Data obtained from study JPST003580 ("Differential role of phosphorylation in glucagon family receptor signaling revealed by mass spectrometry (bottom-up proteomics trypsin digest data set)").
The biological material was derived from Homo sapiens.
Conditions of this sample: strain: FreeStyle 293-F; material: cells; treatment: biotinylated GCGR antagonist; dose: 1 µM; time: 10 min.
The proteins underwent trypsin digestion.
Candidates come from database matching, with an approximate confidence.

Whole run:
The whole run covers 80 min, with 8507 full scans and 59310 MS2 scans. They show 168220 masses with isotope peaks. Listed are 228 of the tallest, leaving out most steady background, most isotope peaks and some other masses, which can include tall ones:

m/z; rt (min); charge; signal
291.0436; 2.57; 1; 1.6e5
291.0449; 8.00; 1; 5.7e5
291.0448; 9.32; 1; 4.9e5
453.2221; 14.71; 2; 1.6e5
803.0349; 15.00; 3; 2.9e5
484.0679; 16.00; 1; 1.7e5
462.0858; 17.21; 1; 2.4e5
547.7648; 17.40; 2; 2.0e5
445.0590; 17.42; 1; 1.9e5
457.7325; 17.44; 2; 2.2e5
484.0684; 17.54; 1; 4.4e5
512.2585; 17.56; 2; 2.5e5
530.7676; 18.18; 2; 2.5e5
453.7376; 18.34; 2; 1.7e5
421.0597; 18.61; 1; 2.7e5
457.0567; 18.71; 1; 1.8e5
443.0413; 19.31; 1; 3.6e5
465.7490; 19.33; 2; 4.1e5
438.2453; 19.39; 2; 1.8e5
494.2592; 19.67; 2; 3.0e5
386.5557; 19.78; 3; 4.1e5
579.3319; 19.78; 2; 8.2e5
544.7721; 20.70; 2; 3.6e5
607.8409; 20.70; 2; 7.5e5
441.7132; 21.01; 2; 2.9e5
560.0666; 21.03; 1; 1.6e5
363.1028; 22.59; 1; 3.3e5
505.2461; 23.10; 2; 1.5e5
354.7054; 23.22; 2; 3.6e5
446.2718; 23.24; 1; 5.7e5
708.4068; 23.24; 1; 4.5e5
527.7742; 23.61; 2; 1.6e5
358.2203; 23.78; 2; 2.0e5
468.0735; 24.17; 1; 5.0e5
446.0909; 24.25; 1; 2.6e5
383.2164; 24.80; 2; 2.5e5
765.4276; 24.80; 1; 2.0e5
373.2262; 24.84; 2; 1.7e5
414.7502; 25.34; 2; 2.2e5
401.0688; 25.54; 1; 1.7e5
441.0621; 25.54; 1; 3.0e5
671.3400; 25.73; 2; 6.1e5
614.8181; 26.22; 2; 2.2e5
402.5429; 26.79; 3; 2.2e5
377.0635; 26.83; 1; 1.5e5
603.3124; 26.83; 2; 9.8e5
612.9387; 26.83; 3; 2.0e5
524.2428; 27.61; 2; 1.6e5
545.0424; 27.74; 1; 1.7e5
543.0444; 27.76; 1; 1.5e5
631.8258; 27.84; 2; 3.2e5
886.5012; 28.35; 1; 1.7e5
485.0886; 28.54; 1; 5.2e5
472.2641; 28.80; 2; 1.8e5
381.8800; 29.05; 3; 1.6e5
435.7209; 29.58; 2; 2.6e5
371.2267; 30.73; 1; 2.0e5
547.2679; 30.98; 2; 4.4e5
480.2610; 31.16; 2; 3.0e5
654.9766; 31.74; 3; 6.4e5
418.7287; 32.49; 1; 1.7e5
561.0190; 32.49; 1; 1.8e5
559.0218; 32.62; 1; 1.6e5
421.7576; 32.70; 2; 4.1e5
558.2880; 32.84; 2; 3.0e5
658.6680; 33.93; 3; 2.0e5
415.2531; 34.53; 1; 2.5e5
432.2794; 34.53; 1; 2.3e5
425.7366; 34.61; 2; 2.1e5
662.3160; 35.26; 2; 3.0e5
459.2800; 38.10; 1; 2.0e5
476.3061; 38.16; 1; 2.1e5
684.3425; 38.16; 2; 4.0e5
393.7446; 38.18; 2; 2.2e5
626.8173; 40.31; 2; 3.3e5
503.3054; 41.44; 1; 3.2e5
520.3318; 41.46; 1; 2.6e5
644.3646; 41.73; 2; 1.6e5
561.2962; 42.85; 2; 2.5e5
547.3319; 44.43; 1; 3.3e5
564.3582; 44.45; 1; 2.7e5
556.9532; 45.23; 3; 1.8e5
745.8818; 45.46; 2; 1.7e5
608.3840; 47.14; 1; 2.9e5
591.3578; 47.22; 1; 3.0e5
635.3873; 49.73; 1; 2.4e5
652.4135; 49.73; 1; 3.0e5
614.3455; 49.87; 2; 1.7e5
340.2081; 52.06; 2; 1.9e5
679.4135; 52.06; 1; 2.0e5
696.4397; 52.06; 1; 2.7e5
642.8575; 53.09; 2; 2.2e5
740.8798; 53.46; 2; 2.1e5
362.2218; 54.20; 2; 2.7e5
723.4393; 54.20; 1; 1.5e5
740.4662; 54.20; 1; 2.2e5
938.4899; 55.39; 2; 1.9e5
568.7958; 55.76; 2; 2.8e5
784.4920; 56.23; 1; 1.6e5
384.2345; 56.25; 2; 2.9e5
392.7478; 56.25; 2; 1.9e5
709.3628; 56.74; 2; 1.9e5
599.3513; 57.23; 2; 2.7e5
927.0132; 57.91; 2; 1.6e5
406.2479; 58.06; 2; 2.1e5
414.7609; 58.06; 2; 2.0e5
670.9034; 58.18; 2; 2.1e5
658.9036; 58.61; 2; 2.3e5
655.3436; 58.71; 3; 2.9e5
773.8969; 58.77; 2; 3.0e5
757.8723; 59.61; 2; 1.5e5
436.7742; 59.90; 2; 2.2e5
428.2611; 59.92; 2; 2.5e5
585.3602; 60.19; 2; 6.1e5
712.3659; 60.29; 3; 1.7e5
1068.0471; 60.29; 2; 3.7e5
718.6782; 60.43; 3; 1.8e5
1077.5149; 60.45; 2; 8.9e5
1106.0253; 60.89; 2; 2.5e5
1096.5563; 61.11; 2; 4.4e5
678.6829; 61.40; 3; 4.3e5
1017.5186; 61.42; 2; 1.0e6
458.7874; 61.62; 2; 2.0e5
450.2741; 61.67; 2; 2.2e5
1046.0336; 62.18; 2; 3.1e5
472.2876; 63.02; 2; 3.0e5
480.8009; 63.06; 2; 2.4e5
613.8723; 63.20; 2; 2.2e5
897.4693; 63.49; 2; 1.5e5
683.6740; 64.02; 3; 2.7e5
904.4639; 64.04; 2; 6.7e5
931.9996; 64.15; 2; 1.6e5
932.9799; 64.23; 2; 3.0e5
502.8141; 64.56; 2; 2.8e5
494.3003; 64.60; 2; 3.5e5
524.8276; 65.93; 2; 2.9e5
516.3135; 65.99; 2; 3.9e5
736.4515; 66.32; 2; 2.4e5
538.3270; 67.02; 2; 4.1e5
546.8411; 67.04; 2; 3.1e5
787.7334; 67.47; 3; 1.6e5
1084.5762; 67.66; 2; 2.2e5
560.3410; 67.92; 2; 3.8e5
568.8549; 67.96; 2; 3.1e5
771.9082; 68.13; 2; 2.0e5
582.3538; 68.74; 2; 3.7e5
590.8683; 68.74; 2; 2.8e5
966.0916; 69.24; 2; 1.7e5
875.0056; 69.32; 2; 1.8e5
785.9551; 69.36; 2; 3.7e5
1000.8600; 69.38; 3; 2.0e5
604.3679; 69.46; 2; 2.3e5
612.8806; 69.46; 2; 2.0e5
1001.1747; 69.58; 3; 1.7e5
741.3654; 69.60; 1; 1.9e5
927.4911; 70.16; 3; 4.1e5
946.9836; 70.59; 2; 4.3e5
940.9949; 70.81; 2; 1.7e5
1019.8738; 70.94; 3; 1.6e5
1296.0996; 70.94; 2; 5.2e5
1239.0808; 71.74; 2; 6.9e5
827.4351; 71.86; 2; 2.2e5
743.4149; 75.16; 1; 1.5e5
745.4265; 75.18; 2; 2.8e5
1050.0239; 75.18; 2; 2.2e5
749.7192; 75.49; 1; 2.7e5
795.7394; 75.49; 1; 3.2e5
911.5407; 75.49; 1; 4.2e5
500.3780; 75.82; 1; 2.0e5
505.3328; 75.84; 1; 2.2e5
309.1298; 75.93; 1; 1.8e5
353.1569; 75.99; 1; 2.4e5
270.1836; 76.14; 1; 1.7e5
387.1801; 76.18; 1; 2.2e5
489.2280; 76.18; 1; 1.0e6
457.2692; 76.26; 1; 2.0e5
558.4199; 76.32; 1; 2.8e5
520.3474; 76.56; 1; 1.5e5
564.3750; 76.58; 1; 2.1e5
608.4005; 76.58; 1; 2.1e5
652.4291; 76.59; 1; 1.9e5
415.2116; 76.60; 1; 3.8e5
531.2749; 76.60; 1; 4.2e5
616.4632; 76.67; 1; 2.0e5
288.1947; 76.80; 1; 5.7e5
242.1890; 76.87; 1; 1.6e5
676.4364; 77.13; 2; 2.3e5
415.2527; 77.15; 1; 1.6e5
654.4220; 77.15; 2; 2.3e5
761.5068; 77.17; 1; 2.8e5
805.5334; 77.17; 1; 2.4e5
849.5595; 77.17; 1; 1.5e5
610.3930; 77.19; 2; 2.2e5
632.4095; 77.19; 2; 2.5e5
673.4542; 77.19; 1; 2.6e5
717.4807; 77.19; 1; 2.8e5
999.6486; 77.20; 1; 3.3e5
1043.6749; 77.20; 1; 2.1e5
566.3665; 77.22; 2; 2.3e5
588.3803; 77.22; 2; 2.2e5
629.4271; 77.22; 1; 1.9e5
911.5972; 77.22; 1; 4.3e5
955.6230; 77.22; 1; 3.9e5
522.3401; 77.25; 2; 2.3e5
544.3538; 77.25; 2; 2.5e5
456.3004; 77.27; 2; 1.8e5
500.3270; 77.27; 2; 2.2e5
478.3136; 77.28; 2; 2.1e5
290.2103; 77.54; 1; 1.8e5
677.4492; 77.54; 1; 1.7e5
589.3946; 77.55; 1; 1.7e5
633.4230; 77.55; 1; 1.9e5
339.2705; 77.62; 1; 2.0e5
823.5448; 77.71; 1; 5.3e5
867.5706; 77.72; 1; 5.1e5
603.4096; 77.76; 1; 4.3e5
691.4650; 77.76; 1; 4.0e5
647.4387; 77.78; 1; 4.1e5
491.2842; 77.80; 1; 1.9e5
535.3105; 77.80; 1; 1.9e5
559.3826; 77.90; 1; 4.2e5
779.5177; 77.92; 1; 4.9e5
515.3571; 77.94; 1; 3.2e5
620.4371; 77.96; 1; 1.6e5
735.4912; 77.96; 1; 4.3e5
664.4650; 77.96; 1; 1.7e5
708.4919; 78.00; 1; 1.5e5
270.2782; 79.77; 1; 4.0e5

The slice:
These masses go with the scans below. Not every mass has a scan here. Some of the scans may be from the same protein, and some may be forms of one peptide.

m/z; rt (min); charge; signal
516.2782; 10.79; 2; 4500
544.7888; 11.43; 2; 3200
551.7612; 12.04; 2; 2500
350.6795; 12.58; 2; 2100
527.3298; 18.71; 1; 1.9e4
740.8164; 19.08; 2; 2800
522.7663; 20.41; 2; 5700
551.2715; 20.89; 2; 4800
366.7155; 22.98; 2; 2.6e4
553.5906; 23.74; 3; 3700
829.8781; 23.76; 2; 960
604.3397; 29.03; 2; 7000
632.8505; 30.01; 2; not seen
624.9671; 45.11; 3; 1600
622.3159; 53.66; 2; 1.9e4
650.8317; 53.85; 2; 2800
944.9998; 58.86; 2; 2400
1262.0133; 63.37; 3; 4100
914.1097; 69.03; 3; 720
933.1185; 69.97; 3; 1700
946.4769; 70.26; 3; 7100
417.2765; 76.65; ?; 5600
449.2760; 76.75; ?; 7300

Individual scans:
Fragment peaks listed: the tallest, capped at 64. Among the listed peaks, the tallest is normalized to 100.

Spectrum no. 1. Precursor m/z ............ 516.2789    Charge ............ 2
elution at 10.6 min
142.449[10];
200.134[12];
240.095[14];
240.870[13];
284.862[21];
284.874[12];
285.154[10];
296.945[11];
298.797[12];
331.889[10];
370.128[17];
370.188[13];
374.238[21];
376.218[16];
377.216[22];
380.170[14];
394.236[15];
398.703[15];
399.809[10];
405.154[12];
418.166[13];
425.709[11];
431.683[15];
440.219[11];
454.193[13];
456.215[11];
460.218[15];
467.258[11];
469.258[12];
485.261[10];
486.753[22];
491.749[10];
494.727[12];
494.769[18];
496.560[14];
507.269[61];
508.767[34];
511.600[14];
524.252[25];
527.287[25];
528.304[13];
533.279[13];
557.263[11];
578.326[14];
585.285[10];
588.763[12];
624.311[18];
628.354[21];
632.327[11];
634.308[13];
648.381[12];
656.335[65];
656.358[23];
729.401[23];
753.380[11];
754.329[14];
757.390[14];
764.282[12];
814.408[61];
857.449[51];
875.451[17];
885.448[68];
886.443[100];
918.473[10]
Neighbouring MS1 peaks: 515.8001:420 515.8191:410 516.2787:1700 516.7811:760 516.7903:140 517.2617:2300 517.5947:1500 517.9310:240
Labelled peaks:
* 376.218 = y4
* 634.308 = y6 +EE
* 875.451 = y8 +LQ
* 527.287 = b4
* 656.335 = b5 +E
* 757.390 = b6 +T
* 814.408 = b7 +G
* 885.448 = b8 +A
* 857.449 = y8-H2O
* 370.188 = b6-H2O 2+
* 398.703 = b7-H2O 2+
* 507.269 = prec-H2O 2+
Proposed sequence: RLQEETGAK, probability 0.99
From: KH domain-containing, RNA-binding, signal transduction-associated protein 1 (KHDRBS1, Q07666) (or a close relative)

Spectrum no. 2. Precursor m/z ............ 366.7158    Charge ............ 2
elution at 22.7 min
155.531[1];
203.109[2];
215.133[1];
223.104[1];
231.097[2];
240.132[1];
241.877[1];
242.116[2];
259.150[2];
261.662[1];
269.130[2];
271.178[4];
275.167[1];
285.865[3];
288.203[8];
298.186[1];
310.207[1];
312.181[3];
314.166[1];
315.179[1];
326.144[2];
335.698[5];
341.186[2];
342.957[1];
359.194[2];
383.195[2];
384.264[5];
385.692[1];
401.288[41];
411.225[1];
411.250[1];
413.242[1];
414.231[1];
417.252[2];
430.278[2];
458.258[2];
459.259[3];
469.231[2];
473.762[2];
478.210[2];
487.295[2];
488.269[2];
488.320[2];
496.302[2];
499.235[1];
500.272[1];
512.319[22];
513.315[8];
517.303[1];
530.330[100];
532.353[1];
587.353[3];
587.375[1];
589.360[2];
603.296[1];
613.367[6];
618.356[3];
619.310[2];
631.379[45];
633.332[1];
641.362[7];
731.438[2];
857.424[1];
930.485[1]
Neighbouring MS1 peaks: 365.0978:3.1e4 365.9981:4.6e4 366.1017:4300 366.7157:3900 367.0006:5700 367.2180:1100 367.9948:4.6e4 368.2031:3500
Labelled peaks:
* 275.167 = y2 +QK
* 530.330 = y5 +VVG
* 631.379 = y6 +T
* 458.258 = b5
* 414.231 = y4-NH3
* 613.367 = y6-H2O
Proposed sequence: TTVVGQK, probability 0.55
From: Mucin-19 (MUC19, Q7Z5P9), if the peptide is right

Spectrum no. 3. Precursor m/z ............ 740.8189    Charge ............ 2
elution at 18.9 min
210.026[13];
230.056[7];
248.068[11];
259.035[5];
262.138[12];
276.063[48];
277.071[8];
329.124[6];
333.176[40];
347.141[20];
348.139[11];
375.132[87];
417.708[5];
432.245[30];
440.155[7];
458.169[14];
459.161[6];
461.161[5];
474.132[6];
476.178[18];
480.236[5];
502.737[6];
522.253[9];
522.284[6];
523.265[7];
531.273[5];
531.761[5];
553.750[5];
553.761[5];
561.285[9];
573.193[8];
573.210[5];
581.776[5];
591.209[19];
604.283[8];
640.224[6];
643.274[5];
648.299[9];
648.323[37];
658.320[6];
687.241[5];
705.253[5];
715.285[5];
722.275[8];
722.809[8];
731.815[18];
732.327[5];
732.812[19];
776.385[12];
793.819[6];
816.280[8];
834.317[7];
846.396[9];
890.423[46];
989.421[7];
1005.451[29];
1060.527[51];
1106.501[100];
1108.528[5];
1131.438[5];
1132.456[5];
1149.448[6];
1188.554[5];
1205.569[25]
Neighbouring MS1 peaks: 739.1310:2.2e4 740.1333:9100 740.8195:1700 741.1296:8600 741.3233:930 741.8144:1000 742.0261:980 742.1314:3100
Labelled peaks:
* 262.138 = y2 +DK
* 333.176 = y3 +A
* 432.245 = y4 +V
* 561.285 = y5 +E
* 648.323 = y6 +S
* 776.385 = y7 +Q
* 890.423 = y8 +N
* 1005.451 = y9 +D
* 1106.501 = y10 +T
* 553.750 = y10 2+
* 1205.569 = y11 +V
* 276.063 = b2 +C(cam)D
* 375.132 = b3 +V
* 476.178 = b4 +T
* 591.209 = b5 +D
* 705.253 = b6 +N
* 1188.554 = y11-NH3
* 458.169 = b4-H2O
* 573.193 = b5-H2O
* 687.241 = b6-H2O
* 816.280 = b7-NH3
* 1131.438 = b10-NH3
* 248.068 = a2
* 347.141 = a3
* 731.815 = prec-H2O 2+
Proposed sequence: C(cam)DVTDNQSEVADK, probability 0.99
From: Nuclear pore complex protein Nup93 (NUP93, Q8N1F7)

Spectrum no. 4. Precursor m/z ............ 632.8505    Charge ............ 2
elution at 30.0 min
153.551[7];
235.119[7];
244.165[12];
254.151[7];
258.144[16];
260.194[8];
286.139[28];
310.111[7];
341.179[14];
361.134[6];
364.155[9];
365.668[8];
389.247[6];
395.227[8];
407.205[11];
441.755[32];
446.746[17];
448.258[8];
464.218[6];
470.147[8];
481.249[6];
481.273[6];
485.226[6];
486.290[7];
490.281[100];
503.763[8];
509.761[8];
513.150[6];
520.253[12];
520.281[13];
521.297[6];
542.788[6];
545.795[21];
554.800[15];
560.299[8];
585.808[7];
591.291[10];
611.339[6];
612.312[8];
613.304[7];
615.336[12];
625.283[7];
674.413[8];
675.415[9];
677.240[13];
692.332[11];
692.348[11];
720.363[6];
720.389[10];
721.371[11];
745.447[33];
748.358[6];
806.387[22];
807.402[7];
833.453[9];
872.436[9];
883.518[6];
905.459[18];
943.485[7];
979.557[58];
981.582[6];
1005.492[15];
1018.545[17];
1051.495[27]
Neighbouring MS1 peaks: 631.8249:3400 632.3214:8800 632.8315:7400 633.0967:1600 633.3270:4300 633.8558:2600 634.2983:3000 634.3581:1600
Labelled peaks:
* 260.194 = y2 +IK
* 674.413 = y6
* 745.447 = y7 +A
* 441.755 = y8 2+ +H
* 979.557 = y9 +P
* 490.281 = y9 2+
* 554.800 = y10 2+ +E
* 286.139 = b2 +(cam)-VE
* 520.253 = b4 +PH
* 591.291 = b5 +A
* 692.332 = b6 +T
* 1005.492 = b9 +IAE
* 481.273 = y9-H2O 2+
* 545.795 = y10-H2O 2+
* 258.144 = a2
* 235.119 = int(PH)
* 407.205 = int(PHAT)
Proposed sequence: (cam)-VEPHATIAEIK, probability 0.85
From: Very-long-chain enoyl-CoA reductase (TECR, Q9NZ01)

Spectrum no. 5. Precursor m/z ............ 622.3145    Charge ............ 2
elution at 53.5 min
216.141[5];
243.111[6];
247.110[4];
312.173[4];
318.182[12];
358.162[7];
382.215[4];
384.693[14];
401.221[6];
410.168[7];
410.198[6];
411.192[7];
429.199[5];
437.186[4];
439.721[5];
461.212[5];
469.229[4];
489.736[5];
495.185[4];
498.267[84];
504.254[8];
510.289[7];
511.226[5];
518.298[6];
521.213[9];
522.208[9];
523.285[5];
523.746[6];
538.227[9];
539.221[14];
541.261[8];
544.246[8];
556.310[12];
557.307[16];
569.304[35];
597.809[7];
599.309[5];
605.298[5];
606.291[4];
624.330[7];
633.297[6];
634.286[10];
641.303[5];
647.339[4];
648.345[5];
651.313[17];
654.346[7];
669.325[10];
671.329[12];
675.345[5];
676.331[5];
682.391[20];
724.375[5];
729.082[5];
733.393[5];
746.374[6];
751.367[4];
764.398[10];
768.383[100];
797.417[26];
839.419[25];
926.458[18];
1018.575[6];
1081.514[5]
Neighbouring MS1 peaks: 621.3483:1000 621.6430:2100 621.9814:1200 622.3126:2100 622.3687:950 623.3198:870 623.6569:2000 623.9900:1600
Labelled peaks:
* 401.221 = y3 +PER
* 498.267 = y4 +P
* 569.304 = y5 +A
* 682.391 = y6 +L
* 797.417 = y7 +D
* 926.458 = y8 +E
* 318.182 = b3 +GFL
* 675.345 = b6 +EDL
* 746.374 = b7 +A
* 544.246 = b5-H2O
* 647.339 = a6
* 358.162 = int(LED)
* 429.199 = int(EDLA)
Proposed sequence: GFLEDLAPPER, probability 0.90
From: Nuclear pore complex protein Nup98-Nup96 (NUP98, P52948)
Likely interfering peptide: QYYTLLNQAPDMLHR (3+, m/z 621.65): b5 669.325, y5 671.329, y6 768.383, y7 839.419

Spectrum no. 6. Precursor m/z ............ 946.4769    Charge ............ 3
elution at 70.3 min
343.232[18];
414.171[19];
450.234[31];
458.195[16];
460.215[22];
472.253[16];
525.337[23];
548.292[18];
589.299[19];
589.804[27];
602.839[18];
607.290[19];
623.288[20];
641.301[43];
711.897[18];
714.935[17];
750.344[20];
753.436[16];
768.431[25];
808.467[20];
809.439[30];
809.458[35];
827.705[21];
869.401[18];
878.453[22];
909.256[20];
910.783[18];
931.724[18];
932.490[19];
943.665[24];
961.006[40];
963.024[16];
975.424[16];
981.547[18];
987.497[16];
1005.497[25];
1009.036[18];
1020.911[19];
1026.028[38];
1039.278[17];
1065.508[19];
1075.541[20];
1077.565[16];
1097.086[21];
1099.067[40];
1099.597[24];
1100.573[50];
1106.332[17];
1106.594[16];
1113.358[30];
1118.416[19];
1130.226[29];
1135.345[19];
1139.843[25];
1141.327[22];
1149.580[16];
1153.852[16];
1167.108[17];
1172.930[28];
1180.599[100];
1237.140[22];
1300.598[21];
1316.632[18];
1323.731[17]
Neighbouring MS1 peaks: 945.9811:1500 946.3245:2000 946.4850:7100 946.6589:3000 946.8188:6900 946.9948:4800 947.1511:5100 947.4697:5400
Labelled peaks:
* 711.897 = y12 2+
* 768.431 = y13 2+ +L
* 932.490 = y16 2+ +DVN
* 961.006 = y17 2+ +G
* 1099.067 = y19 2+ +FE
* 1180.599 = y20 2+ +Y
* 1237.140 = y21 2+ +I
* 641.301 = b6
* 1077.565 = y9-NH3
* 460.215 = b5-H2O
* 623.288 = b6-H2O
Proposed sequence: GYGSIYFEGDVNLTNLNLDDIVHIR, probability 0.90
From: Nuclear pore complex protein Nup98-Nup96 (NUP98, P52948)

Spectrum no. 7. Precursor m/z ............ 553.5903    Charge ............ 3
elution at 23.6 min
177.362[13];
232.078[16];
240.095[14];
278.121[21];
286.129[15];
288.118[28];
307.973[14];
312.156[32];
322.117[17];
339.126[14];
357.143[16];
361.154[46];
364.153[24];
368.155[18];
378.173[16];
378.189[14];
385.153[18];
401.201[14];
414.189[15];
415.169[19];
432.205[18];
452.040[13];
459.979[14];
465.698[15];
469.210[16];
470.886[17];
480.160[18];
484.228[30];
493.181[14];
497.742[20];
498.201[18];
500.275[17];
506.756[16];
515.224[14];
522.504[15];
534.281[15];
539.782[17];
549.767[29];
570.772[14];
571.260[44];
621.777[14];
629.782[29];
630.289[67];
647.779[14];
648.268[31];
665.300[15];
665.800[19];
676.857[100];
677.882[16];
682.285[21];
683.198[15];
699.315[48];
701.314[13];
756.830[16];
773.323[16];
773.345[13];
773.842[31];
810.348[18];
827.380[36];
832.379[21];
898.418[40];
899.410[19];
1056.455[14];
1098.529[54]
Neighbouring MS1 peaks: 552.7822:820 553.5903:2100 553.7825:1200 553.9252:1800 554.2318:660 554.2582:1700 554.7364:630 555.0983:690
Labelled peaks:
* 484.228 = y4
* 571.260 = y5 +S
* 286.129 = y5 2+
* 699.315 = y6 +Q
* 827.380 = y7 +Q
* 414.189 = y7 2+
* 898.418 = y8 +A
* 1098.529 = y10 +SL
* 549.767 = y10 2+
* 629.782 = y11 2+ +C(cam)
* 665.300 = y12 2+ +A
* 773.345 = y14 2+ +SE
* 401.201 = b4
* 648.268 = b6 +C(cam)S
* 832.379 = b8 +LA
* 682.285 = y6-NH3
* 810.348 = y7-NH3
* 497.742 = y9-NH3 2+
* 312.156 = b3-H2O
* 288.118 = int(SEA)
* 361.154 = int(C(cam)SL)
* 665.800 = y12 2+ M+1
Proposed sequence: ISEAC(cam)SLAQQSGDHR, probability 0.99
From: Nuclear pore complex protein Nup98-Nup96 (NUP98, P52948)

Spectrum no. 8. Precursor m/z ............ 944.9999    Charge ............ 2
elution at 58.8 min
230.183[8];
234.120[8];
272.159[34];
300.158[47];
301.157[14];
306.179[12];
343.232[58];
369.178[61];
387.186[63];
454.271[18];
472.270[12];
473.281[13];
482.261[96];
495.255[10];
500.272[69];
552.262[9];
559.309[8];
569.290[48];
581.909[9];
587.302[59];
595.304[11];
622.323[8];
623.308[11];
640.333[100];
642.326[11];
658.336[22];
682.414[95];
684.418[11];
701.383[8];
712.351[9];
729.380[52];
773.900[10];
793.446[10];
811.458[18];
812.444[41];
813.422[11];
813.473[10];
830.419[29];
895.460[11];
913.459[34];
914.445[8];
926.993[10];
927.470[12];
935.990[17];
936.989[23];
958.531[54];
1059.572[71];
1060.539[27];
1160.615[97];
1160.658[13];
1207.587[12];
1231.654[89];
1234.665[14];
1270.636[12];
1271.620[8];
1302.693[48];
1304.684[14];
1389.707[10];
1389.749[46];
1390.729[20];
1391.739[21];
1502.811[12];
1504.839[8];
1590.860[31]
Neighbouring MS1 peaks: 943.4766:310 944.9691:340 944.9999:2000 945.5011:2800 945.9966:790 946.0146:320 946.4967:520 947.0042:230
Labelled peaks:
* 343.232 = y3 +PVK
* 472.270 = y4 +E
* 682.414 = y6 +PL
* 811.458 = y7 +E
* 958.531 = y8 +F
* 1059.572 = y9 +T
* 1160.615 = y10 +T
* 1231.654 = y11 +A
* 1302.693 = y12 +A
* 1389.707 = y13 +S
* 1502.811 = y14 +L
* 300.158 = b2 +(cam)-LE
* 387.186 = b3 +S
* 500.272 = b4 +L
* 587.302 = b5 +S
* 658.336 = b6 +A
* 729.380 = b7 +A
* 830.419 = b8 +T
* 1207.587 = b11 +TFE
* 454.271 = y4-H2O
* 793.446 = y7-H2O
* 369.178 = b3-H2O
* 482.261 = b4-H2O
* 569.290 = b5-H2O
* 640.333 = b6-H2O
* 913.459 = b9-H2O
* 1060.539 = b10-H2O
* 272.159 = a2
* 559.309 = a5
* 701.383 = a7
* 935.990 = prec-H2O 2+
Proposed sequence: (cam)-LESLSAATTFEPLEPVK, probability 0.75
From: Nuclear pore complex protein Nup93 (NUP93, Q8N1F7), if the peptide is right

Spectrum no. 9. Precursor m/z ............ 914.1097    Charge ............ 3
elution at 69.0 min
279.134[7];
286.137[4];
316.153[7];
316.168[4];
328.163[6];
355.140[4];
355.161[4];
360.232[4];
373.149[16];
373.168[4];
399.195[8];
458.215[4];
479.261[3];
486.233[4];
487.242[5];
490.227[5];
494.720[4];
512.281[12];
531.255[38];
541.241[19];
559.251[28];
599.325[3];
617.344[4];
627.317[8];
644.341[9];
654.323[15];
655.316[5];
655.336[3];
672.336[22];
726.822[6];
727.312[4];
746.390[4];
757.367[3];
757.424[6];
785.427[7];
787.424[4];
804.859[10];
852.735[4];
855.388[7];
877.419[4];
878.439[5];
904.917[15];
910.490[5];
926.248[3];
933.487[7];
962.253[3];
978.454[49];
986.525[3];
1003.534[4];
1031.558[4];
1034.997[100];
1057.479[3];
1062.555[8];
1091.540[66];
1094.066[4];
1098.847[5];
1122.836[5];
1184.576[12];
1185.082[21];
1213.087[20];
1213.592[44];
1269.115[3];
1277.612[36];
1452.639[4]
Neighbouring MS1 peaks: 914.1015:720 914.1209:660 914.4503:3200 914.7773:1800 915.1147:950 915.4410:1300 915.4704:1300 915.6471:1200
Labelled peaks:
* 399.195 = y3 +HDK
* 512.281 = y4 +I
* 627.317 = y5 +D
* 1057.479 = y9
* 1452.639 = y12 +HEE
* 726.822 = y12 2+
* 804.859 = y14 2+ +GV
* 855.388 = y15 2+ +T
* 904.917 = y16 2+ +V
* 978.454 = y17 2+ +F
* 1034.997 = y18 2+ +L
* 1091.540 = y19 2+ +I
* 1184.576 = y20 2+ +W
* 1213.087 = y21 2+ +G
* 1277.612 = y22 2+ +E
* 316.153 = b3 +SVE
* 373.168 = b4 +G
* 559.251 = b5 +W
* 672.336 = b6 +I
* 785.427 = b7 +L
* 1031.558 = b9 +FV
* 1269.115 = y22-NH3 2+
* 355.161 = b4-H2O
* 541.241 = b5-H2O
* 654.323 = b6-H2O
* 531.255 = a5
* 644.341 = a6
* 757.424 = a7
* 355.140 = int(EGW-H2O)
* 360.232 = int(LFV)
* 373.149 = int(EGW)
* 486.233 = int(EGWI)
* 1185.082 = y20 2+ M+1
* 1213.592 = y21 2+ M+1
Proposed sequence: SVEGWILFVTGVHEEATEEDIHDK, probability 0.99
From: RNA-binding protein 8A (RBM8A, Q9Y5S9)

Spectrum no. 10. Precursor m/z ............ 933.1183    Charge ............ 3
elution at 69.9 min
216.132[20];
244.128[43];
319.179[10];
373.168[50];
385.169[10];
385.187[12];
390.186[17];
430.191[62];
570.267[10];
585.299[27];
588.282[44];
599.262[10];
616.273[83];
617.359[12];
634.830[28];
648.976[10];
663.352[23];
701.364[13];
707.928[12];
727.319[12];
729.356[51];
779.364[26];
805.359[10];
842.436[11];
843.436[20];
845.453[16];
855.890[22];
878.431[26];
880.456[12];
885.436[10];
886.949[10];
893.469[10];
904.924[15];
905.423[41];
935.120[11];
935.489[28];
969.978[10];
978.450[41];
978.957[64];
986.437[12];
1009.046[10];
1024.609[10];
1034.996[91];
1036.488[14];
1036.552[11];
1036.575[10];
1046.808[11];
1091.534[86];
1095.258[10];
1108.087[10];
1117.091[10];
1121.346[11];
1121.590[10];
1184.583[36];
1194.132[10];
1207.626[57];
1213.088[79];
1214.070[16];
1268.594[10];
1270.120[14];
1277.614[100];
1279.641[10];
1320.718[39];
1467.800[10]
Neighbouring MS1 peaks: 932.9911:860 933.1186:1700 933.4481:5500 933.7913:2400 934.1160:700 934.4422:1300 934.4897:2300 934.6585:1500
Labelled peaks:
* 986.437 = y8
* 904.924 = y16 2+
* 978.450 = y17 2+ +F
* 1034.996 = y18 2+ +L
* 1091.534 = y19 2+ +I
* 1184.583 = y20 2+ +W
* 1213.088 = y21 2+ +G
* 1277.614 = y22 2+ +E
* 244.128 = b2 +(cam)-SV
* 373.168 = b3 +E
* 430.191 = b4 +G
* 616.273 = b5 +W
* 729.356 = b6 +I
* 842.436 = b7 +L
* 1268.594 = b22 2+
* 216.132 = a2
* 701.364 = a6
* 978.957 = y17 2+ M+1
Proposed sequence: (cam)-SVEGWILFVTGVHEEATEEDIHDK, probability 0.40
From: RNA-binding protein 8A (RBM8A, Q9Y5S9), if the peptide is right

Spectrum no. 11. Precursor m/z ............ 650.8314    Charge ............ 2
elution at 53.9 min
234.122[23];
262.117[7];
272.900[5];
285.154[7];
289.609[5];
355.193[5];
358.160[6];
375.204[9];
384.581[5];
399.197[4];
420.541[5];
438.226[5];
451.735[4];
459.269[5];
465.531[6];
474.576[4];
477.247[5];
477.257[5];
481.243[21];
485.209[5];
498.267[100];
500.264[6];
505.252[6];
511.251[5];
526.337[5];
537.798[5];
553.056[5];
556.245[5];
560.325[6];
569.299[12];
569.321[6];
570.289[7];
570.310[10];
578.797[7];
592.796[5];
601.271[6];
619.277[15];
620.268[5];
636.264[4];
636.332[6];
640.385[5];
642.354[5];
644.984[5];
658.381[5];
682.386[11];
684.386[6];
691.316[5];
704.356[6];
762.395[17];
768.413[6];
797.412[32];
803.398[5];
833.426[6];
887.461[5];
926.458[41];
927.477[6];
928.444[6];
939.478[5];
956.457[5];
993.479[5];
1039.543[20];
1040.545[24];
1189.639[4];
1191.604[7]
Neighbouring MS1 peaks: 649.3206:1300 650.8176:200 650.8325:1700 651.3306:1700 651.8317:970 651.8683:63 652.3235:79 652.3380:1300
Compared with scan 5, the neutral mass is about 57.03 Da heavier. The peaks in common include that scan's y4, y5, y6, y7 and y8. Shifted by that mass: scan 5's b7 to 803.398.
Labelled peaks:
* 498.267 = y4
* 569.299 = y5 +A
* 285.154 = y5 2+
* 682.386 = y6 +L
* 797.412 = y7 +D
* 926.458 = y8 +E
* 1039.543 = y9 +L
* 262.117 = b2 +(cam)-GF
* 375.204 = b3 +L
* 619.277 = b5 +ED
* 803.398 = b7 +LA
* 481.243 = y4-NH3
* 601.271 = b5-H2O
* 234.122 = a2
* 358.160 = int(LED)
* 1040.545 = y9 M+1
Proposed sequence: (cam)-GFLEDLAPPER, probability 0.70
From: Nuclear pore complex protein Nup98-Nup96 (NUP98, P52948), if the peptide is right

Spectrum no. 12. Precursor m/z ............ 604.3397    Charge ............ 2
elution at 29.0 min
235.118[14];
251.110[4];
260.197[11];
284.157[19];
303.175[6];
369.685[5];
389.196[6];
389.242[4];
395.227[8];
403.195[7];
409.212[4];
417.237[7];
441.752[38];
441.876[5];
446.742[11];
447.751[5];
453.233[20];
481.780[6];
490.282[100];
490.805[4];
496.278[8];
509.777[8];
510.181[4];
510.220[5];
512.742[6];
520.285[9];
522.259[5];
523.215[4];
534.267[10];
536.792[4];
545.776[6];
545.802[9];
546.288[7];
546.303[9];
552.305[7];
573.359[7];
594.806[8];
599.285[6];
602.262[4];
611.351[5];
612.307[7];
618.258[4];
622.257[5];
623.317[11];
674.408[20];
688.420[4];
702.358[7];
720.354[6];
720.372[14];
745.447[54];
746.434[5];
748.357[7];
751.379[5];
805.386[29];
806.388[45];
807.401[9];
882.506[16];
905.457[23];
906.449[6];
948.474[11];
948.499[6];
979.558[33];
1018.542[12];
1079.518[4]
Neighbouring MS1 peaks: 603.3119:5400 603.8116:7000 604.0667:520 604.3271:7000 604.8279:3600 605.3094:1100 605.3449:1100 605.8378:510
Relative to scan 4, this peptide measures about 57.02 Da lighter. Shared peaks include scan 4's y2, y6, y7, y8 2+, y9 and y9 2+. Shifted by that mass: that scan's b5 to 534.267, b9 to 948.474.
Labelled peaks:
* 260.197 = y2 +IK
* 389.242 = y3 +E
* 573.359 = y5 +IA
* 674.408 = y6 +T
* 745.447 = y7 +A
* 882.506 = y8 +H
* 441.752 = y8 2+
* 979.558 = y9 +P
* 490.282 = y9 2+
* 534.267 = b5
* 948.474 = b9
* 545.802 = y10-H2O 2+
* 546.288 = y10-NH3 2+
* 235.118 = int(PH)
* 520.285 = int(PHATI)
* 546.303 = y10-H2O 2+ M+1
Proposed sequence: VEPHATIAEIK, probability 0.99
From: Very-long-chain enoyl-CoA reductase (TECR, Q9NZ01)

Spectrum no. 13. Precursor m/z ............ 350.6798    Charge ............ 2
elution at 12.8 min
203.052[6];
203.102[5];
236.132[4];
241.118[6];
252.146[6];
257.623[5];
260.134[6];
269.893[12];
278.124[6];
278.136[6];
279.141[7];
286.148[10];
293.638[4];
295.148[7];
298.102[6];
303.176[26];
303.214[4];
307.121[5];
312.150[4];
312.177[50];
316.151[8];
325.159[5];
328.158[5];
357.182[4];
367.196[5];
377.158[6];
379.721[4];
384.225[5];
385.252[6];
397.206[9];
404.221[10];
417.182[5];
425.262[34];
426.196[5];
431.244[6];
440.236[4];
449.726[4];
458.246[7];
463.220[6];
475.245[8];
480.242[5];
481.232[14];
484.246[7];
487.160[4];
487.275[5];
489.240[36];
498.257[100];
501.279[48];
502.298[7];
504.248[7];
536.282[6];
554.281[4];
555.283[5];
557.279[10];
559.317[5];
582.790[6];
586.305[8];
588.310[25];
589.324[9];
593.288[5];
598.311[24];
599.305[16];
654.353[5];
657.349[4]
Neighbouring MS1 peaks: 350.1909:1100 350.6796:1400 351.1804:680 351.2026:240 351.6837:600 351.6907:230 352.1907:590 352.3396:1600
Labelled peaks:
* 397.206 = y4
* 599.305 = y6 +TT
* 203.102 = b2 +TT
* 498.257 = b5 +TPP
* 480.242 = b5-H2O
Proposed sequence: TTTPPPS, probability 0.85
From: Neurobeachin-like protein 1 (NBEAL1, Q6ZS30)

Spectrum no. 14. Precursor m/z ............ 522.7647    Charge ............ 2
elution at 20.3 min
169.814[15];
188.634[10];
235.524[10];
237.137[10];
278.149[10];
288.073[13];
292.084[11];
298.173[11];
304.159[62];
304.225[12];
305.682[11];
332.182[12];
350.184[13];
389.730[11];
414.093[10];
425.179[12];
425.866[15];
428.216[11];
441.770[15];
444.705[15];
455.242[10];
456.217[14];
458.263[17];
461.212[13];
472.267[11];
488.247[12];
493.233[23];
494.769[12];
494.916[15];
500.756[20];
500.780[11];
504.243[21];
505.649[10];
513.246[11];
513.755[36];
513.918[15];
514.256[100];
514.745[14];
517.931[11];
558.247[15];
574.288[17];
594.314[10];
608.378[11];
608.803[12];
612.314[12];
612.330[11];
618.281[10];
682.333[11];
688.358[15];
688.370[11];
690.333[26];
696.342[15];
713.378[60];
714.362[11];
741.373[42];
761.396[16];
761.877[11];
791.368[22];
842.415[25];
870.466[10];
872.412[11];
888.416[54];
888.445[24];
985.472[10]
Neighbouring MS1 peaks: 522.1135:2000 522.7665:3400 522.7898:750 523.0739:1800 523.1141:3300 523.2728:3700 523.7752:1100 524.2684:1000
Labelled peaks:
* 304.159 = y2 +ER
* 504.243 = y4 +AE
* 690.333 = y5 +W
* 791.368 = y6 +T
* 888.416 = y7 +P
* 444.705 = y7 2+
* 612.330 = b5
* 741.373 = b6 +E
* 237.137 = b2-NH3
* 594.314 = b5-H2O
* 713.378 = a6
* 513.755 = prec-H2O 2+
* 514.256 = prec-NH3 2+
Proposed sequence: RPTWAEER, probability 0.99
From: Protein LSM14 homolog A (LSM14A, Q8ND56)

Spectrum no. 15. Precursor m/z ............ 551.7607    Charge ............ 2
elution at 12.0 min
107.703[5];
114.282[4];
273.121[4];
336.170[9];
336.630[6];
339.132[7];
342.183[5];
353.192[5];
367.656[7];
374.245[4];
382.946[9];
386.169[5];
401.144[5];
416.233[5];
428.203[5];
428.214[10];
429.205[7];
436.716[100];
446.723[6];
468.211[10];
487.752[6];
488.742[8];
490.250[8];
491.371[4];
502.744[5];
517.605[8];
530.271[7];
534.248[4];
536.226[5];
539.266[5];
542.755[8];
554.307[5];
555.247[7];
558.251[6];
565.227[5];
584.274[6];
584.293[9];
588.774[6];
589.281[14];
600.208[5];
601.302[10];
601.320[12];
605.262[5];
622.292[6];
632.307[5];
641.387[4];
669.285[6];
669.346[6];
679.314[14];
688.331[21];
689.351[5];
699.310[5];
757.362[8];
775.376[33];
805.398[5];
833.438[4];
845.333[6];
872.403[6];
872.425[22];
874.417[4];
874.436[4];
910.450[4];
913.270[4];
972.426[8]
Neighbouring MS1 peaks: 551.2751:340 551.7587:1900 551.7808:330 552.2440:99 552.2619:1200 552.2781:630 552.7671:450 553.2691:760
Labelled peaks:
* 416.233 = y4
* 530.271 = y5 +N
* 601.302 = y6 +A
* 688.331 = y7 +S
* 775.376 = y8 +S
* 872.425 = y9 +P
* 436.716 = y9 2+
* 342.183 = y3-NH3
* 584.274 = y6-NH3
* 757.362 = y8-H2O
* 428.203 = y9-NH3 2+
* 555.247 = b6-H2O
* 669.285 = b7-H2O
* 542.755 = prec-H2O 2+
* 273.121 = int(SAN)
Proposed sequence: ETPSSANGPSR, probability 0.99
From: BAG family molecular chaperone regulator 3 (BAG3, O95817)

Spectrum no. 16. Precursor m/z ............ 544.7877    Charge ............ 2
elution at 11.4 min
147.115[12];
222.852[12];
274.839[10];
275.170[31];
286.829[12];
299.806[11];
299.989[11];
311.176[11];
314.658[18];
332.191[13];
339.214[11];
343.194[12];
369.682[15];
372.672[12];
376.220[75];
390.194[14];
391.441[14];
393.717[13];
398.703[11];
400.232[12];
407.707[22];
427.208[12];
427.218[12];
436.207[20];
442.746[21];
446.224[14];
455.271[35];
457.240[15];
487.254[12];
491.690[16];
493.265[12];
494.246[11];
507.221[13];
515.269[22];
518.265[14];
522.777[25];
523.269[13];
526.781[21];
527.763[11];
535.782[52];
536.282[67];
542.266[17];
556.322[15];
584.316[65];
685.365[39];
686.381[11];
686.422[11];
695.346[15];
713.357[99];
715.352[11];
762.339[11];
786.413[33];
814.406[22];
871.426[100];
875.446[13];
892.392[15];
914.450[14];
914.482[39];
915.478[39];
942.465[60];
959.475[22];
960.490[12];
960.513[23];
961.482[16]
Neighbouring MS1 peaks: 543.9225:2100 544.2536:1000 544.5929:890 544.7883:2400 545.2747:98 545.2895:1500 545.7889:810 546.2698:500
Compared with scan 1, this peptide measures about 57.02 Da heavier. Recurring here: scan 1's y4 and y8. Moved by the same mass: that scan's b4 to 584.316, b5 to 713.357, b6 to 814.406, b7 to 871.426, b8 to 942.465.
Labelled peaks:
* 147.115 = y1 +K
* 275.170 = y3 +GA
* 376.220 = y4 +T
* 875.446 = y8
* 455.271 = b3 +(cam)-RLQ
* 584.316 = b4 +E
* 713.357 = b5 +E
* 814.406 = b6 +T
* 407.707 = b6 2+
* 871.426 = b7 +G
* 942.465 = b8 +A
* 487.254 = y5-H2O
* 695.346 = b5-H2O
* 398.703 = b6-H2O 2+
* 427.208 = b7-H2O 2+
* 556.322 = a4
* 685.365 = a5
* 786.413 = a6
* 535.782 = prec-H2O 2+
* 536.282 = prec-H2O 2+ M+1
Proposed sequence: (cam)-RLQEETGAK, probability 0.80
From: KH domain-containing, RNA-binding, signal transduction-associated protein 1 (KHDRBS1, Q07666) (or a close relative), if the peptide is right

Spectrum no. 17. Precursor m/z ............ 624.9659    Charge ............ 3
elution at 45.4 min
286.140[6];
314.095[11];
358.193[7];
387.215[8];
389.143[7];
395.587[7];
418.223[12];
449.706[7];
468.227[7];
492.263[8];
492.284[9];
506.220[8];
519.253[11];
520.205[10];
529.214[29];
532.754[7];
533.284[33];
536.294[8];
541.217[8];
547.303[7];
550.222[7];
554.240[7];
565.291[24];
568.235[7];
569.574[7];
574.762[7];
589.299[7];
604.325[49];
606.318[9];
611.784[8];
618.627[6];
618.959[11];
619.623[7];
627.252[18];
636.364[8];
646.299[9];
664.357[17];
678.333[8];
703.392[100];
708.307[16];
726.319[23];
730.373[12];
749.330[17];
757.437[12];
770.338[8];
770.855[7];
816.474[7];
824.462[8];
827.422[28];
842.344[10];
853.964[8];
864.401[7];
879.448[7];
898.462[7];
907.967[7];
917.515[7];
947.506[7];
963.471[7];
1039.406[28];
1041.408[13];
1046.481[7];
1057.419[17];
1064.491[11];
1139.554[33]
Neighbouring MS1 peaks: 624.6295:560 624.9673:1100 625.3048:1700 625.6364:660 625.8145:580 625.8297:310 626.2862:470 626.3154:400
Labelled peaks:
* 533.284 = y4
* 604.325 = y5 +A
* 703.392 = y6 +V
* 816.474 = y7 +I
* 917.515 = y8 +T
* 627.252 = b6
* 726.319 = b7 +V
* 1057.419 = b10 +DDT
* 529.214 = b10 2+
* 565.291 = y10-H2O 2+
* 708.307 = b7-H2O
* 1039.406 = b10-H2O
* 520.205 = b10-H2O 2+
* 618.959 = prec-H2O 3+
Proposed sequence: HSNSNSVDDTIVALNMR, probability 0.90
From: Nuclear pore complex protein Nup98-Nup96 (NUP98, P52948)

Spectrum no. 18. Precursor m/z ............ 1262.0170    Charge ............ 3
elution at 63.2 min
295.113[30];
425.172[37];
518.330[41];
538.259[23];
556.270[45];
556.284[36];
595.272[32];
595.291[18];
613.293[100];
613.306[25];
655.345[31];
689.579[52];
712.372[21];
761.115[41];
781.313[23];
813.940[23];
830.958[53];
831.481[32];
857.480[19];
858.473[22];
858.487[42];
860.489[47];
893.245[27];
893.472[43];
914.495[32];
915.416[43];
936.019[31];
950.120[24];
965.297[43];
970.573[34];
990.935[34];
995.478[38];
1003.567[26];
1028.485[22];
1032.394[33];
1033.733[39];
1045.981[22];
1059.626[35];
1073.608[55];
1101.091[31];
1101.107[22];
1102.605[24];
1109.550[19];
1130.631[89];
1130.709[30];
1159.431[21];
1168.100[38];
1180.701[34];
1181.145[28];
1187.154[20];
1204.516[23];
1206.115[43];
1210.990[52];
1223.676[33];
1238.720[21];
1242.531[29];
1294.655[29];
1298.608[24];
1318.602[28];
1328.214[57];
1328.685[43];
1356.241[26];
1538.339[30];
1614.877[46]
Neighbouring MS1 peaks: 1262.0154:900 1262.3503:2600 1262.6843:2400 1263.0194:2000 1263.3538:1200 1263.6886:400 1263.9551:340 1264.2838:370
Labelled peaks:
* 857.480 = y9
* 970.573 = y10 +L
* 1180.701 = y12 +PL
* 830.958 = y18 2+
* 1101.091 = y24 2+
* 1187.154 = y26 2+ +AT
* 613.293 = b6
* 1130.631 = b11
* 595.291 = b6-H2O
Proposed sequence: (cam)-ASPATQPPPLLPPSATGPDATVGGPAPTPLLPPSATASVK, probability 0.40
From: KH domain-containing, RNA-binding, signal transduction-associated protein 1 (KHDRBS1, Q07666), if the peptide is right

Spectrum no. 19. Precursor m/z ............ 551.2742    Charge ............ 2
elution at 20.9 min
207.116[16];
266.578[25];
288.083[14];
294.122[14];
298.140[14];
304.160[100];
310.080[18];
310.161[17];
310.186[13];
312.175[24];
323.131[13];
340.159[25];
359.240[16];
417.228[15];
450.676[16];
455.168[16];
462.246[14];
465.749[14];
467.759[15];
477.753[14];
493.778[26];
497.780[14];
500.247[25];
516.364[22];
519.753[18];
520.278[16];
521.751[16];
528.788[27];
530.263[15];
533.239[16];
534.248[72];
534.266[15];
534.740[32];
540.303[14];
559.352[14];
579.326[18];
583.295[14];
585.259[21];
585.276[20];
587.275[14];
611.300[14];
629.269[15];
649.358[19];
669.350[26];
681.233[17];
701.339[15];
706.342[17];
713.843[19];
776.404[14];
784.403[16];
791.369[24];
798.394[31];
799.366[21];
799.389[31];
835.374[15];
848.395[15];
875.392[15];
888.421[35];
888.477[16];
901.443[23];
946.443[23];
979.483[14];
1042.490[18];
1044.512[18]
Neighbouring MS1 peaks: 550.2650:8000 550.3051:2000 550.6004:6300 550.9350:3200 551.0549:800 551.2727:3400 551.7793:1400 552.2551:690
Relative to scan 14, the neutral mass is about 57.02 Da heavier. Shared peaks include scan 14's y2, y6 and y7. Shifted by that mass: that scan's b5 to 669.350, b6 to 798.394.
Labelled peaks:
* 304.160 = y2 +ER
* 791.369 = y6
* 888.421 = y7 +P
* 669.350 = b5
* 798.394 = b6 +E
Proposed sequence: (cam)-RPTWAEER, probability 0.85
From: Protein LSM14 homolog A (LSM14A, Q8ND56)

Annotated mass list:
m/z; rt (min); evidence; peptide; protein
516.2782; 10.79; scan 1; RLQEETGAK; KHDRBS1 (or a close relative)
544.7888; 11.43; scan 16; (cam)-RLQEETGAK (uncertain); KHDRBS1 (or a close relative), if the peptide is right
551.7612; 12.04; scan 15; ETPSSANGPSR; BAG3
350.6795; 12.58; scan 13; TTTPPPS; NBEAL1
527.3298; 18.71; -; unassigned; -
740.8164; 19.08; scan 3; C(cam)DVTDNQSEVADK; NUP93
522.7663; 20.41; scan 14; RPTWAEER; LSM14A
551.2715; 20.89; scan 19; (cam)-RPTWAEER; LSM14A
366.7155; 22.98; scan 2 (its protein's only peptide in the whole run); TTVVGQK (uncertain); MUC19, if the peptide is right (rests on one peptide)
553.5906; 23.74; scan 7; ISEAC(cam)SLAQQSGDHR; NUP98
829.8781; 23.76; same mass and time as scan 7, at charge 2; ISEAC(cam)SLAQQSGDHR; NUP98
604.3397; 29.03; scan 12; VEPHATIAEIK; TECR
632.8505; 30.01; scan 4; (cam)-VEPHATIAEIK; TECR
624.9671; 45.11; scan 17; HSNSNSVDDTIVALNMR; NUP98
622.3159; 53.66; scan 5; GFLEDLAPPER; NUP98
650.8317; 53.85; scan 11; (cam)-GFLEDLAPPER (uncertain); NUP98, if the peptide is right
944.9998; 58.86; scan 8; (cam)-LESLSAATTFEPLEPVK (uncertain); NUP93, if the peptide is right
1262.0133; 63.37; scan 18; (cam)-ASPATQPPPLLPPSATGPDATVGGPAPTPLLPPSATASVK (only a guess); KHDRBS1, if the peptide is right
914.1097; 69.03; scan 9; SVEGWILFVTGVHEEATEEDIHDK; RBM8A
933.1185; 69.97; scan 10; (cam)-SVEGWILFVTGVHEEATEEDIHDK (only a guess); RBM8A, if the peptide is right
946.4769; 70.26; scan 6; GYGSIYFEGDVNLTNLNLDDIVHIR; NUP98
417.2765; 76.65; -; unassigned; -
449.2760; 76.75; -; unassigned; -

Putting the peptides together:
- Scans 5, 6, 7 and 17: 4 peptides of Nuclear pore complex protein Nup98-Nup96 (NUP98, P52948). These scans cover residues 678-694, 771-795, 1343-1357 and 1669-1679 of its 1817 residues. Scan 11 may belong here too.